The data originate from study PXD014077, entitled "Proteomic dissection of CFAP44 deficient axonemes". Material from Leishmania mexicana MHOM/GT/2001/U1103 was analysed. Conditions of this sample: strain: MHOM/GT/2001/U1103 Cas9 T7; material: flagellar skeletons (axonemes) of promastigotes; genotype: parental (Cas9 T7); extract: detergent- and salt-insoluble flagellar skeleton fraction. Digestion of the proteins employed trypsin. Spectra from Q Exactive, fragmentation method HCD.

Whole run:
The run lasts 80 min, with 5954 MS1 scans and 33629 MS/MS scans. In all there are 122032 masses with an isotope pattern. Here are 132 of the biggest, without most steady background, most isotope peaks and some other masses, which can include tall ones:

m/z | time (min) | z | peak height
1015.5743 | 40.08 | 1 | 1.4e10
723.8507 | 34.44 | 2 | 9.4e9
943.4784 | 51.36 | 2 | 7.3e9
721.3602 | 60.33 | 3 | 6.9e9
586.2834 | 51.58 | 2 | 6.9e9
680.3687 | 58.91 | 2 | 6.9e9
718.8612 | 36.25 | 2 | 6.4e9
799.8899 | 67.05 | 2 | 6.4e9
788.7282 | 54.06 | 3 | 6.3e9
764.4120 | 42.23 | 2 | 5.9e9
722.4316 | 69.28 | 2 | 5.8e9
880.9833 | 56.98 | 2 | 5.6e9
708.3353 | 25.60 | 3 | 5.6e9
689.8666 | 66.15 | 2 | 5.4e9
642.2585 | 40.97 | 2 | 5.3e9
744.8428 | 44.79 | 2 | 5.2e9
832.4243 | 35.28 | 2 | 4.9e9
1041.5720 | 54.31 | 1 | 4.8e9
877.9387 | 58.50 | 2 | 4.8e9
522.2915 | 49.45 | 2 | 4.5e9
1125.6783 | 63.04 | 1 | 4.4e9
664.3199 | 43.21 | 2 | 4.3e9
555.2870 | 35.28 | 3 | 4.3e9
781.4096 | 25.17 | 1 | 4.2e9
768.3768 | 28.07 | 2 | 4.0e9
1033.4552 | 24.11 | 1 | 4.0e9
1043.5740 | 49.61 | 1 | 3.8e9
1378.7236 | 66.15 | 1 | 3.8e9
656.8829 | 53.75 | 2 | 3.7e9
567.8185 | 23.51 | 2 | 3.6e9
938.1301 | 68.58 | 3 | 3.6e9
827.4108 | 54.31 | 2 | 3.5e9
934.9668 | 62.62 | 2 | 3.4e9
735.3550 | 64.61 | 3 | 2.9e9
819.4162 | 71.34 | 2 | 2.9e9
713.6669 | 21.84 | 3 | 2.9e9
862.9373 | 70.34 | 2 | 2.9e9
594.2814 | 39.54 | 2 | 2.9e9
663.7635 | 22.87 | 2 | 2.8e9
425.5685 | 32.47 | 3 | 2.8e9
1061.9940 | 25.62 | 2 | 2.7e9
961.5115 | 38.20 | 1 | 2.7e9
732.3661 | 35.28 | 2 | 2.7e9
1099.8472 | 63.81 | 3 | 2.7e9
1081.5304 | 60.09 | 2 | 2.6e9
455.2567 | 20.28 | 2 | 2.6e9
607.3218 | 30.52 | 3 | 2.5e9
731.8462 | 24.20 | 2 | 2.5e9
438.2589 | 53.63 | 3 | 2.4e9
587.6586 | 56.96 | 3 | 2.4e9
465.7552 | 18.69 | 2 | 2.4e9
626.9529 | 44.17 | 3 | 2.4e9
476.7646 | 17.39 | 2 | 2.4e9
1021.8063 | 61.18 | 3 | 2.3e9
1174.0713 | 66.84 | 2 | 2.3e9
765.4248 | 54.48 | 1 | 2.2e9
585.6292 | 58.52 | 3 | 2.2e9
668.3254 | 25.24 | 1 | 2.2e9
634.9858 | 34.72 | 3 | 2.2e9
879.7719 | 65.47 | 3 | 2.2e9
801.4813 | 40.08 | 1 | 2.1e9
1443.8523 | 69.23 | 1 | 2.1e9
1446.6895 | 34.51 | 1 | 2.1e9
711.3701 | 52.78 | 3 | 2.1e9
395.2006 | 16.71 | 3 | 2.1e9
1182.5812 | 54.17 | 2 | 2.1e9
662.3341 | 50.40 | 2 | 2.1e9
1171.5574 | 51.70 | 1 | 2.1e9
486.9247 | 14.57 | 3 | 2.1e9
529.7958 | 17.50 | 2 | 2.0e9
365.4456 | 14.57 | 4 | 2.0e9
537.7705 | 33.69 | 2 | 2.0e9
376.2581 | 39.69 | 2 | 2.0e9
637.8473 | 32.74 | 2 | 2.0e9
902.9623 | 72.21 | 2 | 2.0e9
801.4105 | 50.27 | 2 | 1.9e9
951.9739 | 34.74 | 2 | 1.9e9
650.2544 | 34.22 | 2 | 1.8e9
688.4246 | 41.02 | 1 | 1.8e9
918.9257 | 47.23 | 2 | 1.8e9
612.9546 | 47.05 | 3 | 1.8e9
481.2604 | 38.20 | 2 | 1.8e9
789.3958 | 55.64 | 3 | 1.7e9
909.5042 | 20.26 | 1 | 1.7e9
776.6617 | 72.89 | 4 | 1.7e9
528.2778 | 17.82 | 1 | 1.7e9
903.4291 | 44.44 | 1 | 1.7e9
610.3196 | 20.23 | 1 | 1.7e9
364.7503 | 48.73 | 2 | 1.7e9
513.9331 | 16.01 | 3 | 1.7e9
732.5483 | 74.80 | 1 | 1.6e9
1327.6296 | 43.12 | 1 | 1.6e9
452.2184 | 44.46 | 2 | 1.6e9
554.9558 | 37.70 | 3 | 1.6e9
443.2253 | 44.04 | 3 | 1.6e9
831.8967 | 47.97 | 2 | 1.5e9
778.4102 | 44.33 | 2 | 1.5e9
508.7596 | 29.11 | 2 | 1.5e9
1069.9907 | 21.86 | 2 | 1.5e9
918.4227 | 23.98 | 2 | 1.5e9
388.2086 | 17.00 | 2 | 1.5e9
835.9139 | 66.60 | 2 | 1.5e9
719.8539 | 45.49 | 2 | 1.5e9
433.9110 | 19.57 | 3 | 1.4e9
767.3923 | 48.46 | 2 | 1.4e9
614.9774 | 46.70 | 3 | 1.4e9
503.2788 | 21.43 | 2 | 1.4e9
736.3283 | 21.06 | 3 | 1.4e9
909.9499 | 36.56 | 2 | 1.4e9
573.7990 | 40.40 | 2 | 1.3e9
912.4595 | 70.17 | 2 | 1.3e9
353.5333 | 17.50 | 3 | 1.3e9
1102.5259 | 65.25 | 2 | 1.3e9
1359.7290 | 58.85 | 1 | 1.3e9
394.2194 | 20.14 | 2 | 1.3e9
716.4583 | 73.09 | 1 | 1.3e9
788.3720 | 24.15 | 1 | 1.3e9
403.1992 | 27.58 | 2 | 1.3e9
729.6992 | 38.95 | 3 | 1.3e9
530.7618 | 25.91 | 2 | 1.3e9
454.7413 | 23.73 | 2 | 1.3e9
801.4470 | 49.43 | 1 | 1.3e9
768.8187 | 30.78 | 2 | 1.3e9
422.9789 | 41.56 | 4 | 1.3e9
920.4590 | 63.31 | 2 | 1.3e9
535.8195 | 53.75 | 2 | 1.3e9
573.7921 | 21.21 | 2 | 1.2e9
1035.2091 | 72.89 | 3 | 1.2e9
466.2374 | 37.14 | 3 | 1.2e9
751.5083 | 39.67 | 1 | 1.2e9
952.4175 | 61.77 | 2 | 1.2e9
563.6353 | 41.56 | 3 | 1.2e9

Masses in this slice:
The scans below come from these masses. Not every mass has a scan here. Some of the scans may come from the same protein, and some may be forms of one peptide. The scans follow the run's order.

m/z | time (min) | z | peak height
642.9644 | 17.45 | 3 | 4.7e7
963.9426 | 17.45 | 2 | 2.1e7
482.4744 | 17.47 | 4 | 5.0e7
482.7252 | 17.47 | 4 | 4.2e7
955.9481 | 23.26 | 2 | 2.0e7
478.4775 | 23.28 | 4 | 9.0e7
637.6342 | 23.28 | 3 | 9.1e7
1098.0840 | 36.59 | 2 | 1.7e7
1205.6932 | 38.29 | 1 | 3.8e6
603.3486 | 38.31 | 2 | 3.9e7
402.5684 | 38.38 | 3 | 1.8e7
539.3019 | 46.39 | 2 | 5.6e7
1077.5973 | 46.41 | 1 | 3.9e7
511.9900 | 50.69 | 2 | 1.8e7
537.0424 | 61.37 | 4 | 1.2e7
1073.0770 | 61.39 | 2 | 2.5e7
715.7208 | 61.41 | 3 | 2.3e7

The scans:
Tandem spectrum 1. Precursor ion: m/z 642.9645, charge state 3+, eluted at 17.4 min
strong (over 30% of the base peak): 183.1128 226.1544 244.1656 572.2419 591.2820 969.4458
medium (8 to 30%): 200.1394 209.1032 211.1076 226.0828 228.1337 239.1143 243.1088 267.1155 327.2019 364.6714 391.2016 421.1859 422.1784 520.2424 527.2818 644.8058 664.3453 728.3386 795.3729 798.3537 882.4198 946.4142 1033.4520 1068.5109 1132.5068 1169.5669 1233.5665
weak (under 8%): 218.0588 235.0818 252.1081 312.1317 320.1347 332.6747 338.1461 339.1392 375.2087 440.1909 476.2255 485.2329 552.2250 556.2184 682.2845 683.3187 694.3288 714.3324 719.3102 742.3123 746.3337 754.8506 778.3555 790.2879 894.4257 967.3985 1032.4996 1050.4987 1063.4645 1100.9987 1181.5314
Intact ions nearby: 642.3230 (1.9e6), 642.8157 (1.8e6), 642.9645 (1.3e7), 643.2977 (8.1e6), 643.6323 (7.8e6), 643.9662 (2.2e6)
Top candidate: LNQSNHTVSSMHAEM[Oxidation]PK
Reliability: 99%
Explained peaks:
| m/z | ion |
|---|---|
| 244.1656 | y(2) |
| 591.2820 | y(5) |
| 969.4458 | y(9)-CH4SO |
| 226.1544 | y(2)-H2O |
| 664.3453 | y(6)-CH4SO |
| 527.2818 | y(5)-CH4SO |
| 1169.5669 | y(11)-CH4SO |
| 1033.4520 | y(9) |
| 228.1337 | b(2) |
| 728.3386 | y(6) |
| 211.1076 | b(2)-NH3 |
| 1068.5109 | b(10) |
| 364.6714 | y(6) 2+ |
| 327.2019 | y(3)-CH4SO |
| 1132.5068 | y(10) |
| 1233.5665 | y(11) |
| 795.3729 | b(7) |
| 520.2424 | y(4) |
| 946.4142 | y(8) |
| 243.1088 | internal NQ |
| 209.1032 | internal HA |
| 882.4198 | y(8)-CH4SO |
| 239.1143 | internal HT |
| 421.1859 | y(7)-H2O 2+ |
| 200.1394 | a(2) |
| 391.2016 | y(3) |
| 332.6747 | y(6)-CH4SO 2+ |
| 320.1347 | internal HAE-H2O |
| 1181.5314 | b(11)-H2O |
| 338.1461 | internal HAE |
| 440.1909 | internal SNHT |
| 694.3288 | b(6) |
| 1050.4987 | b(10)-H2O |
| 252.1081 | y(4)-NH3 2+ |
| 339.1392 | internal SNH |
| 778.3555 | b(7)-NH3 |

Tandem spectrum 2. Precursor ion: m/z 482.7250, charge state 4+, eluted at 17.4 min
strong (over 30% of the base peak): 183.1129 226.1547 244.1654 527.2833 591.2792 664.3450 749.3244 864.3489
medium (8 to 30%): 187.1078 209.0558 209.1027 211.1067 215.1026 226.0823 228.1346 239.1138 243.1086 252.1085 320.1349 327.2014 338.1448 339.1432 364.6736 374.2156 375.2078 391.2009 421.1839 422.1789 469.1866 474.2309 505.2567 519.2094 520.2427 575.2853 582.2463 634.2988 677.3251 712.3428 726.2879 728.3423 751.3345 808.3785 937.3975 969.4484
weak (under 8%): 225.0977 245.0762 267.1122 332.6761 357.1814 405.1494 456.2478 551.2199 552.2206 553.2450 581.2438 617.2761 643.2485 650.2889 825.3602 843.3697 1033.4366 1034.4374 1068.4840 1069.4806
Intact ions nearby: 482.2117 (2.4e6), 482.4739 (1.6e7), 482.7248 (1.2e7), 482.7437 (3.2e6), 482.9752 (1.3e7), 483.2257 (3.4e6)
Top candidate: LNQSNHTVSSMHAEM[Oxidation]PK with an M+1 precursor
Reliability: 85%
Could also be: LNQSN[Deamidated]HTVSSMHAEM[Oxidation]PK [10%]
Explained peaks (top candidate):
| m/z | ion |
|---|---|
| 244.1654 | y(2) |
| 527.2833 | y(5)-CH4SO |
| 591.2792 | y(5) |
| 664.3450 | y(6)-CH4SO |
| 226.1547 | y(2)-H2O |
| 969.4484 | y(9)-CH4SO |
| 211.1067 | b(2)-NH3 |
| 728.3423 | y(6) |
| 364.6736 | y(6) 2+ |
| 327.2014 | y(3)-CH4SO |
| 338.1448 | internal HAE |
| 320.1349 | internal HAE-H2O |
| 421.1839 | y(7)-H2O 2+ |
| 391.2009 | y(3) |
| 520.2427 | y(4) |
| 339.1432 | internal SNH |
| 228.1346 | b(2) |
| 252.1085 | y(4)-NH3 2+ |
| 469.1866 | internal MHAE |
| 1034.4374 | y(9) iso1 |
| 456.2478 | y(4)-CH4SO |
| 332.6761 | y(6)-CH4SO 2+ |
| 1033.4366 | y(9) |
| 617.2761 | y(11) 2+ |

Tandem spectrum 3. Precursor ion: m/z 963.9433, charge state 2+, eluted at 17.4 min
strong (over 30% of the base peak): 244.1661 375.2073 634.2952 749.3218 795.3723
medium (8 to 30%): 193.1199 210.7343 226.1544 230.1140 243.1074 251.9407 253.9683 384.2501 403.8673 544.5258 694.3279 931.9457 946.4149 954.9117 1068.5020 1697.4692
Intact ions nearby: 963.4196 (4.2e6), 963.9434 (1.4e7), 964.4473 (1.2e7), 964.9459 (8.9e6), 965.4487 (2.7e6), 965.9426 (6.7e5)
Same neutral mass as scan 1, at another charge and at about the same time. A modification may sit on another residue here, which would move the fragments between the two sites. The peaks in common include scan 1's b(6), b(7), b(10), y(2) and y(8).
Top candidate: LNQSNHTVSSM[Oxidation]HAEMPK
Reliability: 85%
Could also be: LNQSNHTVSSMHAEM[Oxidation]PK [5%]
Explained peaks (top candidate):
| m/z | ion |
|---|---|
| 244.1661 | y(2) |
| 375.2073 | y(3) |
| 795.3723 | b(7) |
| 946.4149 | y(8) |
| 694.3279 | b(6) |
| 931.9457 | p-CH4SO 2+ |
| 1068.5020 | b(10) |
| 226.1544 | y(2)-H2O |
| 243.1074 | internal NQ |

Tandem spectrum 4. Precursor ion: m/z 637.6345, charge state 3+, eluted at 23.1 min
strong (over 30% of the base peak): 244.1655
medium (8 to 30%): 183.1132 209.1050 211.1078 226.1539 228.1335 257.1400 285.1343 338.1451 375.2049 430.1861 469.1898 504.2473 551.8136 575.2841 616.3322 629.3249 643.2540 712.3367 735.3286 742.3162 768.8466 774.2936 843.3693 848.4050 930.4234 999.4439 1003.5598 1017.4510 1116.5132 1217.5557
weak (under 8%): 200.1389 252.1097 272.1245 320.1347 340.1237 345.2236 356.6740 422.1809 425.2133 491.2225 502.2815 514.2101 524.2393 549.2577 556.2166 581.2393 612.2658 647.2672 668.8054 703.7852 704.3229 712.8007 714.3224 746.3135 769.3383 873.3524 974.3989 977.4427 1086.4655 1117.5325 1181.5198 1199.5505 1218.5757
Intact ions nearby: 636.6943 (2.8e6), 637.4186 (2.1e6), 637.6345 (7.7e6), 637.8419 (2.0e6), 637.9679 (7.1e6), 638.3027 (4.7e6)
Relative to scan 1, this peptide measures about 15.99 Da lighter. Recurring here: scan 1's b(2) and y(2). Shifted by that mass, divided by the ion's charge: scan 1's y(3) to 375.2049, y(4) to 504.2473, y(5) to 575.2841, y(6) to 712.3367, y(6) 2+ to 356.6740.
Top candidate: LNQSNHTVSSMHAEMPK
Reliability: 99%
Explained peaks:
| m/z | ion |
|---|---|
| 244.1655 | y(2) |
| 712.3367 | y(6) |
| 226.1539 | y(2)-H2O |
| 1017.4510 | y(9) |
| 228.1335 | b(2) |
| 575.2841 | y(5) |
| 843.3693 | y(7) |
| 211.1078 | b(2)-NH3 |
| 375.2049 | y(3) |
| 1217.5557 | y(11) |
| 338.1451 | internal HAE |
| 1116.5132 | y(10) |
| 768.8466 | b(14) 2+ |
| 999.4439 | y(9)-H2O |
| 504.2473 | y(4) |
| 930.4234 | y(8) |
| 1181.5198 | b(11)-H2O |
| 320.1347 | internal HAE-H2O |
| 425.2133 | b(4)-H2O |
| 668.8054 | b(12) 2+ |
| 356.6740 | y(6) 2+ |
| 1199.5505 | b(11) |
| 769.3383 | y(14)-H2O 2+ |
| 252.1097 | internal NH |
| 704.3229 | b(13) 2+ |
| 200.1389 | a(2) |

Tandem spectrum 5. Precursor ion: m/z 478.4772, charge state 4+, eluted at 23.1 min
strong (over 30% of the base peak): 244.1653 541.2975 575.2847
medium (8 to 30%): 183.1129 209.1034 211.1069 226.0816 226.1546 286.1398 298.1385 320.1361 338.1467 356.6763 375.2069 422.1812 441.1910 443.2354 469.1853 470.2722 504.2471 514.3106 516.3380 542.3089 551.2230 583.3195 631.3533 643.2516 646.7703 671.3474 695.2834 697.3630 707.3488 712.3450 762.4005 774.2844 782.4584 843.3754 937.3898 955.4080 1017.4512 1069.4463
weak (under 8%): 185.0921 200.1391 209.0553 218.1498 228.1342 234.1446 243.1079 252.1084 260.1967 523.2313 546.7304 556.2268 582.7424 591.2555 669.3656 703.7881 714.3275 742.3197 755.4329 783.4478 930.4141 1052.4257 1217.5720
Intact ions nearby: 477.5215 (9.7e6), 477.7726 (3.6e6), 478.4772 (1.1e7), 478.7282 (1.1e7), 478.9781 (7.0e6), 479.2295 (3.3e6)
Same neutral mass as scan 4, at another charge and at about the same time. The peaks in common include that scan's y(4), y(5), y(6), y(6) 2+, y(7), y(8), y(9) and y(11).
Top candidate: LNQSNHTVSSMHAEMPK
Reliability: 99%
Explained peaks:
| m/z | ion |
|---|---|
| 244.1653 | y(2) |
| 575.2847 | y(5) |
| 226.1546 | y(2)-H2O |
| 712.3450 | y(6) |
| 469.1853 | internal MHAE |
| 338.1467 | internal HAE |
| 1017.4512 | y(9) |
| 356.6763 | y(6) 2+ |
| 375.2069 | y(3) |
| 843.3754 | y(7) |
| 320.1361 | internal HAE-H2O |
| 504.2471 | y(4) |
| 211.1069 | b(2)-NH3 |
| 228.1342 | b(2) |
| 200.1391 | a(2) |
| 930.4141 | y(8) |
| 1217.5720 | y(11) |

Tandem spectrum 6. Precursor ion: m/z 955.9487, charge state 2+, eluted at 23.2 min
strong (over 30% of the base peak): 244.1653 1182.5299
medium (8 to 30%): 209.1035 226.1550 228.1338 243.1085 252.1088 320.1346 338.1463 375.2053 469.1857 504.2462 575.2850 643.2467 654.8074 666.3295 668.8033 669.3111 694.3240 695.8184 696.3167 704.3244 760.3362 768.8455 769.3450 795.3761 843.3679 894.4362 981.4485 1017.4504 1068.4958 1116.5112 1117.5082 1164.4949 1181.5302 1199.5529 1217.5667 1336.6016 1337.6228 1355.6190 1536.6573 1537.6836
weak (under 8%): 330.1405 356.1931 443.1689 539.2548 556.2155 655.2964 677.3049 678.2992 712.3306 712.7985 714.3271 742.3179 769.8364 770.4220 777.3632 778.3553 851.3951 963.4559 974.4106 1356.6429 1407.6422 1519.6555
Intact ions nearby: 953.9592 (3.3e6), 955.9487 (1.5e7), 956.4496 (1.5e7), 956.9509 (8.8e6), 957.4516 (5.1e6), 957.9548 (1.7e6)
Same neutral mass as scan 4, at another charge and at about the same time. The peaks in common include scan 4's y(2), y(3), y(4), y(5), y(6), y(9), y(10) and y(11).
Top candidate: LNQSNHTVSSMHAEMPK
Reliability: 99%
Explained peaks:
| m/z | ion |
|---|---|
| 244.1653 | y(2) |
| 1182.5299 | b(11)-NH3 |
| 226.1550 | y(2)-H2O |
| 375.2053 | y(3) |
| 1199.5529 | b(11) |
| 1181.5302 | b(11)-H2O |
| 769.3450 | y(14)-H2O 2+ |
| 694.3240 | b(6) |
| 1217.5667 | y(11) |
| 704.3244 | b(13) 2+ |
| 768.8455 | b(14) 2+ |
| 669.3111 | y(12)-NH3 2+ |
| 760.3362 | b(14)-NH3 2+ |
| 894.4362 | b(8) |
| 575.2850 | y(5) |
| 1017.4504 | y(9) |
| 795.3761 | b(7) |
| 1537.6836 | y(14)-H2O |
| 228.1338 | b(2) |
| 209.1035 | internal HA |
| 504.2462 | y(4) |
| 668.8033 | b(12) 2+ |
| 1336.6016 | b(12) |
| 338.1463 | internal HAE |
| 1117.5082 | y(10) iso1 |
| 1116.5112 | y(10) |
| 320.1346 | internal HAE-H2O |
| 1536.6573 | b(14) |
| 666.3295 | a(6) |
| 696.3167 | b(13)-NH3 2+ iso1 |
| 695.8184 | b(13)-NH3 2+ |
| 469.1857 | internal MHAE |
| 243.1085 | internal NQ |
| 1068.4958 | b(10) |
| 252.1088 | internal NH |
| 777.3632 | b(7)-H2O |
| 778.3553 | y(14) 2+ |
| 356.1931 | b(3) |
| 712.3306 | y(6) |
| 443.1689 | internal SSMH |
| 963.4559 | b(9)-H2O |
| 539.2548 | b(5)-H2O |
| 330.1405 | internal NQS |
| 1407.6422 | b(13) |
| 769.8364 | y(14)-NH3 2+ |
| 1519.6555 | b(14)-NH3 |
| 677.3049 | b(6)-NH3 |

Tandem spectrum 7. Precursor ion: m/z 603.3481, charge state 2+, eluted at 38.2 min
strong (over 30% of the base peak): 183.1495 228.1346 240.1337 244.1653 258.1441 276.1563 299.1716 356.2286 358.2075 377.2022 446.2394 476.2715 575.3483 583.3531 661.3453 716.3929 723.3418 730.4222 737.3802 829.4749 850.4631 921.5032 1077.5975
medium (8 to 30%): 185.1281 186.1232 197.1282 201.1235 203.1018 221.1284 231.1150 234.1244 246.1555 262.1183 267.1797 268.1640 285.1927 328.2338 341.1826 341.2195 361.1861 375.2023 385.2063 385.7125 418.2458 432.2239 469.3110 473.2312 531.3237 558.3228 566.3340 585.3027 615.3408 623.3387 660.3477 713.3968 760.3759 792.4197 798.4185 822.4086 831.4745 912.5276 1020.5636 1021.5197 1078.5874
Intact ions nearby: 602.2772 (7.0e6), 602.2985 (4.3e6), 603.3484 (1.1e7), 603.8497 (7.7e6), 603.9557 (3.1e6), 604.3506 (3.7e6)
Top candidate: KGVAINFVTEK
Reliability: 99%
Explained peaks:
| m/z | ion |
|---|---|
| 377.2022 | y(3) |
| 258.1441 | y(2)-H2O |
| 921.5032 | y(8) |
| 1077.5975 | y(10) |
| 737.3802 | y(6) |
| 583.3531 | b(6) |
| 730.4222 | b(7) |
| 228.1346 | internal IN |
| 299.1716 | internal AIN |
| 850.4631 | y(7) |
| 276.1563 | y(2) |
| 476.2715 | y(4) |
| 356.2286 | b(4) |
| 446.2394 | internal AINF |
| 713.3968 | b(7)-NH3 |
| 623.3387 | y(5) |
| 469.3110 | b(5) |
| 262.1183 | internal NF |
| 234.1244 | internal NF-CO |
| 285.1927 | b(3) |
| 185.1281 | internal AI |
| 1020.5636 | y(9) |
| 186.1232 | b(2) |
| 267.1797 | b(3)-H2O |
| 361.1861 | internal NFV |
| 566.3340 | b(6)-NH3 |
| 375.2023 | internal INF |
| 268.1640 | b(3)-NH3 |
| 341.2195 | internal GVAI |
| 201.1235 | internal VT |
| 912.5276 | b(9)-H2O |
| 328.2338 | a(4) |

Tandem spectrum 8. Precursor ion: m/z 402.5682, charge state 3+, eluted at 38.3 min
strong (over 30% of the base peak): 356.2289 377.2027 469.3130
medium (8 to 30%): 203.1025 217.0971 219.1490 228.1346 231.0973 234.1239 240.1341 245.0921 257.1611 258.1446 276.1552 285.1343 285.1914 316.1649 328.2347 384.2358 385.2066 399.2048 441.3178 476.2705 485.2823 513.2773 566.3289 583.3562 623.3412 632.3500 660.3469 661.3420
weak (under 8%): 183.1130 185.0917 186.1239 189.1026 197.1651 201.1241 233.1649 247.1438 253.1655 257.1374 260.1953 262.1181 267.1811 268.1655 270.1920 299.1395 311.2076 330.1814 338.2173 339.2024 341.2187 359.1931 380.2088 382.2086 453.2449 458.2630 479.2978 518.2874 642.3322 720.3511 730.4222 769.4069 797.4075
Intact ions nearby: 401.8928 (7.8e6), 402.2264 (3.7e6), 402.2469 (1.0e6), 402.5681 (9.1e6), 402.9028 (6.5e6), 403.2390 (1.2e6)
The same neutral mass as scan 7, in a different charge state and at about the same time. Recurring here: that scan's b(4), b(5), b(6), b(7), y(2), y(3), y(4) and y(5).
Top candidate: KGVAINFVTEK
Reliability: 99%
Explained peaks:
| m/z | ion |
|---|---|
| 356.2289 | b(4) |
| 377.2027 | y(3) |
| 469.3130 | b(5) |
| 258.1446 | y(2)-H2O |
| 476.2705 | y(4) |
| 203.1025 | internal TE-CO |
| 276.1552 | y(2) |
| 285.1914 | b(3) |
| 441.3178 | a(5) |
| 328.2347 | a(4) |
| 583.3562 | b(6) |
| 219.1490 | internal FV-CO |
| 566.3289 | b(6)-NH3 |
| 231.0973 | internal TE |
| 228.1346 | internal IN |
| 623.3412 | y(5) |
| 234.1239 | internal NF-CO |
| 267.1811 | b(3)-H2O |
| 339.2024 | b(4)-NH3 |
| 247.1438 | internal FV |
| 458.2630 | y(4)-H2O |
| 183.1130 | internal VT-H2O |
| 338.2173 | b(4)-H2O |
| 262.1181 | internal NF |
| 268.1655 | b(3)-NH3 |
| 730.4222 | b(7) |
| 186.1239 | b(2) |
| 189.1026 | y(3) 2+ |
| 201.1241 | internal VT |
| 341.2187 | internal GVAI |
| 359.1931 | y(3)-H2O |
| 720.3511 | y(6)-NH3 |

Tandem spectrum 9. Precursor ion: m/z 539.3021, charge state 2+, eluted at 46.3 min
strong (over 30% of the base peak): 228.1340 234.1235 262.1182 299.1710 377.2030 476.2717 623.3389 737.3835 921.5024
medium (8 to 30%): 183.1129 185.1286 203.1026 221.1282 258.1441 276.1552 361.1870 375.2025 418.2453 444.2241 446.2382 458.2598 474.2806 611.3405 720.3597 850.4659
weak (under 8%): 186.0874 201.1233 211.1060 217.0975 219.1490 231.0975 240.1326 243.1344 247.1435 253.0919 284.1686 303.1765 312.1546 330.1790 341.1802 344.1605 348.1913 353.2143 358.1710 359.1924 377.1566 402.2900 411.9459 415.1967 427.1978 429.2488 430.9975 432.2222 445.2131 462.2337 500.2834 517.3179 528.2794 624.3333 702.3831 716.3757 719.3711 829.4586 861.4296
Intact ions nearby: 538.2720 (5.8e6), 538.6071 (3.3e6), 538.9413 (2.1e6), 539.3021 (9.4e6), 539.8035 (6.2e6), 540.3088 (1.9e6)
Relative to scan 7, the neutral mass is about 128.09 Da lighter. Shared peaks include scan 7's y(2), y(3), y(4), y(5), y(6), y(7) and y(8). Moved by the same mass: that scan's b(4) to 228.1340 (b(3) here).
Top candidate: GVAINFVTEK
Reliability: 99%
Explained peaks:
| m/z | ion |
|---|---|
| 377.2030 | y(3) |
| 228.1340 | b(3) |
| 737.3835 | y(6) |
| 299.1710 | internal AIN |
| 262.1182 | internal NF |
| 921.5024 | y(8) |
| 476.2717 | y(4) |
| 623.3389 | y(5) |
| 234.1235 | internal NF-CO |
| 361.1870 | internal NFV |
| 850.4659 | y(7) |
| 258.1441 | y(2)-H2O |
| 183.1129 | internal VT-H2O |
| 375.2025 | internal INF |
| 276.1552 | y(2) |
| 446.2382 | internal AINF |
| 720.3597 | y(6)-NH3 |
| 185.1286 | internal AI |
| 458.2598 | y(4)-H2O |
| 203.1026 | internal TE-CO |
| 231.0975 | internal TE |
| 330.1790 | internal FVT-H2O |
| 219.1490 | internal FV-CO |
| 201.1233 | internal VT |
| 462.2337 | internal NFVT |
| 359.1924 | y(3)-H2O |
| 719.3711 | y(6)-H2O |
| 348.1913 | internal FVT |
| 247.1435 | internal FV |

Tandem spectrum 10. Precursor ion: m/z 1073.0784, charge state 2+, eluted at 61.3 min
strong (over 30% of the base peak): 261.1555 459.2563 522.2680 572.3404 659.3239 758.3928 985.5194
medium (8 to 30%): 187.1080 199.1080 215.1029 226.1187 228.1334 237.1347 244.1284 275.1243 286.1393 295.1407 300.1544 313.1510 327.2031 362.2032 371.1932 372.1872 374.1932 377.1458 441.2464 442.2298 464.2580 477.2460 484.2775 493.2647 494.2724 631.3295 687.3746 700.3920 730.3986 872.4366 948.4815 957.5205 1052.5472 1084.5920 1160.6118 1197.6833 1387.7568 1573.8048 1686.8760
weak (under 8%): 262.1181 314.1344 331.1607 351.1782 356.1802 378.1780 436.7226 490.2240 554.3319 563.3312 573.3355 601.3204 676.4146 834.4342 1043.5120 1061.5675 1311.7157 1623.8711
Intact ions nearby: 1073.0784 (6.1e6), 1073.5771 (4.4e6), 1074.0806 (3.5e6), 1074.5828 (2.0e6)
Top candidate: GIDVHHVNIVINFDLPTNK
Reliability: 99%
Explained peaks:
| m/z | ion |
|---|---|
| 459.2563 | y(4) |
| 659.3239 | b(6) |
| 261.1555 | y(2) |
| 758.3928 | b(7) |
| 985.5194 | b(9) |
| 522.2680 | b(5) |
| 572.3404 | y(5) |
| 1084.5920 | b(10) |
| 286.1393 | b(3) |
| 872.4366 | b(8) |
| 1573.8048 | b(14) |
| 631.3295 | a(6) |
| 494.2724 | a(5) |
| 442.2298 | y(4)-NH3 |
| 1197.6833 | b(11) |
| 441.2464 | y(4)-H2O |
| 362.2032 | y(3) |
| 327.2031 | internal VNI |
| 237.1347 | internal VH |
| 730.3986 | a(7) |
| 215.1029 | internal DV |
| 275.1243 | internal HH |
| 313.1510 | internal PTN |
| 377.1458 | internal NFD |
| 244.1284 | y(2)-NH3 |
| 228.1334 | internal NI |
| 1387.7568 | y(12) |
| 187.1080 | internal DV-CO |
| 374.1932 | internal VHH |
| 199.1080 | internal PT |
| 295.1407 | internal PTN-H2O |
| 493.2647 | b(9) 2+ |
| 948.4815 | y(8) |
| 957.5205 | a(9) |
| 464.2580 | internal HVNI |
| 262.1181 | internal NF |
| 1061.5675 | y(9) |
| 554.3319 | y(5)-H2O |
| 1623.8711 | y(14) |
| 1311.7157 | b(12) |
| 834.4342 | y(7) |
| 351.1782 | internal HVN |

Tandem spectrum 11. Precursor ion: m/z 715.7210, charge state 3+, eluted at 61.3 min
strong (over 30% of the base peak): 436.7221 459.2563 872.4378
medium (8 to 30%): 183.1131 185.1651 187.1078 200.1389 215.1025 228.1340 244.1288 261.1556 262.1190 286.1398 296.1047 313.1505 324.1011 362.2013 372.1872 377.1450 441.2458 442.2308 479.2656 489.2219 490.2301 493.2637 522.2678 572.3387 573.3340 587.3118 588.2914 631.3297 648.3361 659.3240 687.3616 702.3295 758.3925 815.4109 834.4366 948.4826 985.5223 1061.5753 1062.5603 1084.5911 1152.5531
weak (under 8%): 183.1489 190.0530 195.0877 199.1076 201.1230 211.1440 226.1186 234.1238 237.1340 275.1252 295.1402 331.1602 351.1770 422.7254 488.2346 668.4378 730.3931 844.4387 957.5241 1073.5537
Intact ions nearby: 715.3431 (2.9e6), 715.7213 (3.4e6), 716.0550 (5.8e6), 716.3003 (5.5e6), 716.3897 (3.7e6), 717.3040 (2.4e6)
The same neutral mass as scan 10, at another charge and at about the same time. Shared peaks include that scan's b(9) 2+, b(10), y(2), y(3), y(4), y(5), y(7) and y(8).
Top candidate: GIDVHHVNIVINFDLPTNK
Reliability: 99%
Explained peaks:
| m/z | ion |
|---|---|
| 459.2563 | y(4) |
| 872.4378 | b(8) |
| 436.7221 | b(8) 2+ |
| 572.3387 | y(5) |
| 261.1556 | y(2) |
| 659.3240 | b(6) |
| 985.5223 | b(9) |
| 200.1389 | internal NI-CO |
| 758.3925 | b(7) |
| 286.1398 | b(3) |
| 441.2458 | y(4)-H2O |
| 228.1340 | internal NI |
| 442.2308 | y(4)-NH3 |
| 493.2637 | b(9) 2+ |
| 948.4826 | y(8) |
| 834.4366 | y(7) |
| 631.3297 | a(6) |
| 490.2301 | internal INFD |
| 377.1450 | internal NFD |
| 687.3616 | y(6) |
| 262.1190 | internal NF |
| 187.1078 | internal DV-CO |
| 522.2678 | b(5) |
| 489.2219 | internal DVHH |
| 1084.5911 | b(10) |
| 362.2013 | y(3) |
| 215.1025 | internal DV |
| 244.1288 | y(2)-NH3 |
| 313.1505 | internal PTN |
| 351.1770 | internal HVN |
| 295.1402 | internal PTN-H2O |
| 234.1238 | internal NF-CO |
| 844.4387 | a(8) |
| 237.1340 | internal VH |
| 957.5241 | a(9) |
| 488.2346 | internal HHVN |
| 275.1252 | internal HH |
| 199.1076 | internal PT |
| 211.1440 | internal LP |
| 183.1489 | internal LP-CO |

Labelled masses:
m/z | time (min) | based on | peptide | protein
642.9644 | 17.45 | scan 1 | LNQSNHTVSSMHAEM[Oxidation]PK | Probable eukaryotic initiation factor 4A (E9AJG4)
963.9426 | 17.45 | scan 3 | LNQSNHTVSSM[Oxidation]HAEMPK (site uncertain) | Probable eukaryotic initiation factor 4A (E9AJG4)
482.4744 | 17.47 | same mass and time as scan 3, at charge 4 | LNQSNHTVSSM[Oxidation]HAEMPK (site uncertain) | Probable eukaryotic initiation factor 4A (E9AJG4)
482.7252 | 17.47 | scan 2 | LNQSNHTVSSMHAEM[Oxidation]PK with an M+1 precursor | Probable eukaryotic initiation factor 4A (E9AJG4)
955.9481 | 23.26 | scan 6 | LNQSNHTVSSMHAEMPK | Probable eukaryotic initiation factor 4A (E9AJG4)
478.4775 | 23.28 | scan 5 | LNQSNHTVSSMHAEMPK | Probable eukaryotic initiation factor 4A (E9AJG4)
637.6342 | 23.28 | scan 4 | LNQSNHTVSSMHAEMPK | Probable eukaryotic initiation factor 4A (E9AJG4)
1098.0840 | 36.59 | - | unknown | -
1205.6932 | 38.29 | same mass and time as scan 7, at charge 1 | KGVAINFVTEK | Probable eukaryotic initiation factor 4A (E9AJG4)
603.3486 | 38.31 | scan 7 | KGVAINFVTEK | Probable eukaryotic initiation factor 4A (E9AJG4)
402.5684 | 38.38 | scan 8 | KGVAINFVTEK | Probable eukaryotic initiation factor 4A (E9AJG4)
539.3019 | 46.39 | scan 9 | GVAINFVTEK | Probable eukaryotic initiation factor 4A (E9AJG4)
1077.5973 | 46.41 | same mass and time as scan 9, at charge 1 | GVAINFVTEK | Probable eukaryotic initiation factor 4A (E9AJG4)
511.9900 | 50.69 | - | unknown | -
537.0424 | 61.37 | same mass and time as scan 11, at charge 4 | GIDVHHVNIVINFDLPTNK | Probable eukaryotic initiation factor 4A (E9AJG4)
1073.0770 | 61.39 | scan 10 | GIDVHHVNIVINFDLPTNK | Probable eukaryotic initiation factor 4A (E9AJG4)
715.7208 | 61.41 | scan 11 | GIDVHHVNIVINFDLPTNK | Probable eukaryotic initiation factor 4A (E9AJG4)

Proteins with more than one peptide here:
- Scans 1, 2, 3, 4, 5, 6, 7, 8, 9, 10 and 11: 4 peptides of Probable eukaryotic initiation factor 4A (LMXM_01_0770, E9AJG4). These scans cover residues 340-356, 383-401 and 417-427 of its 456 residues.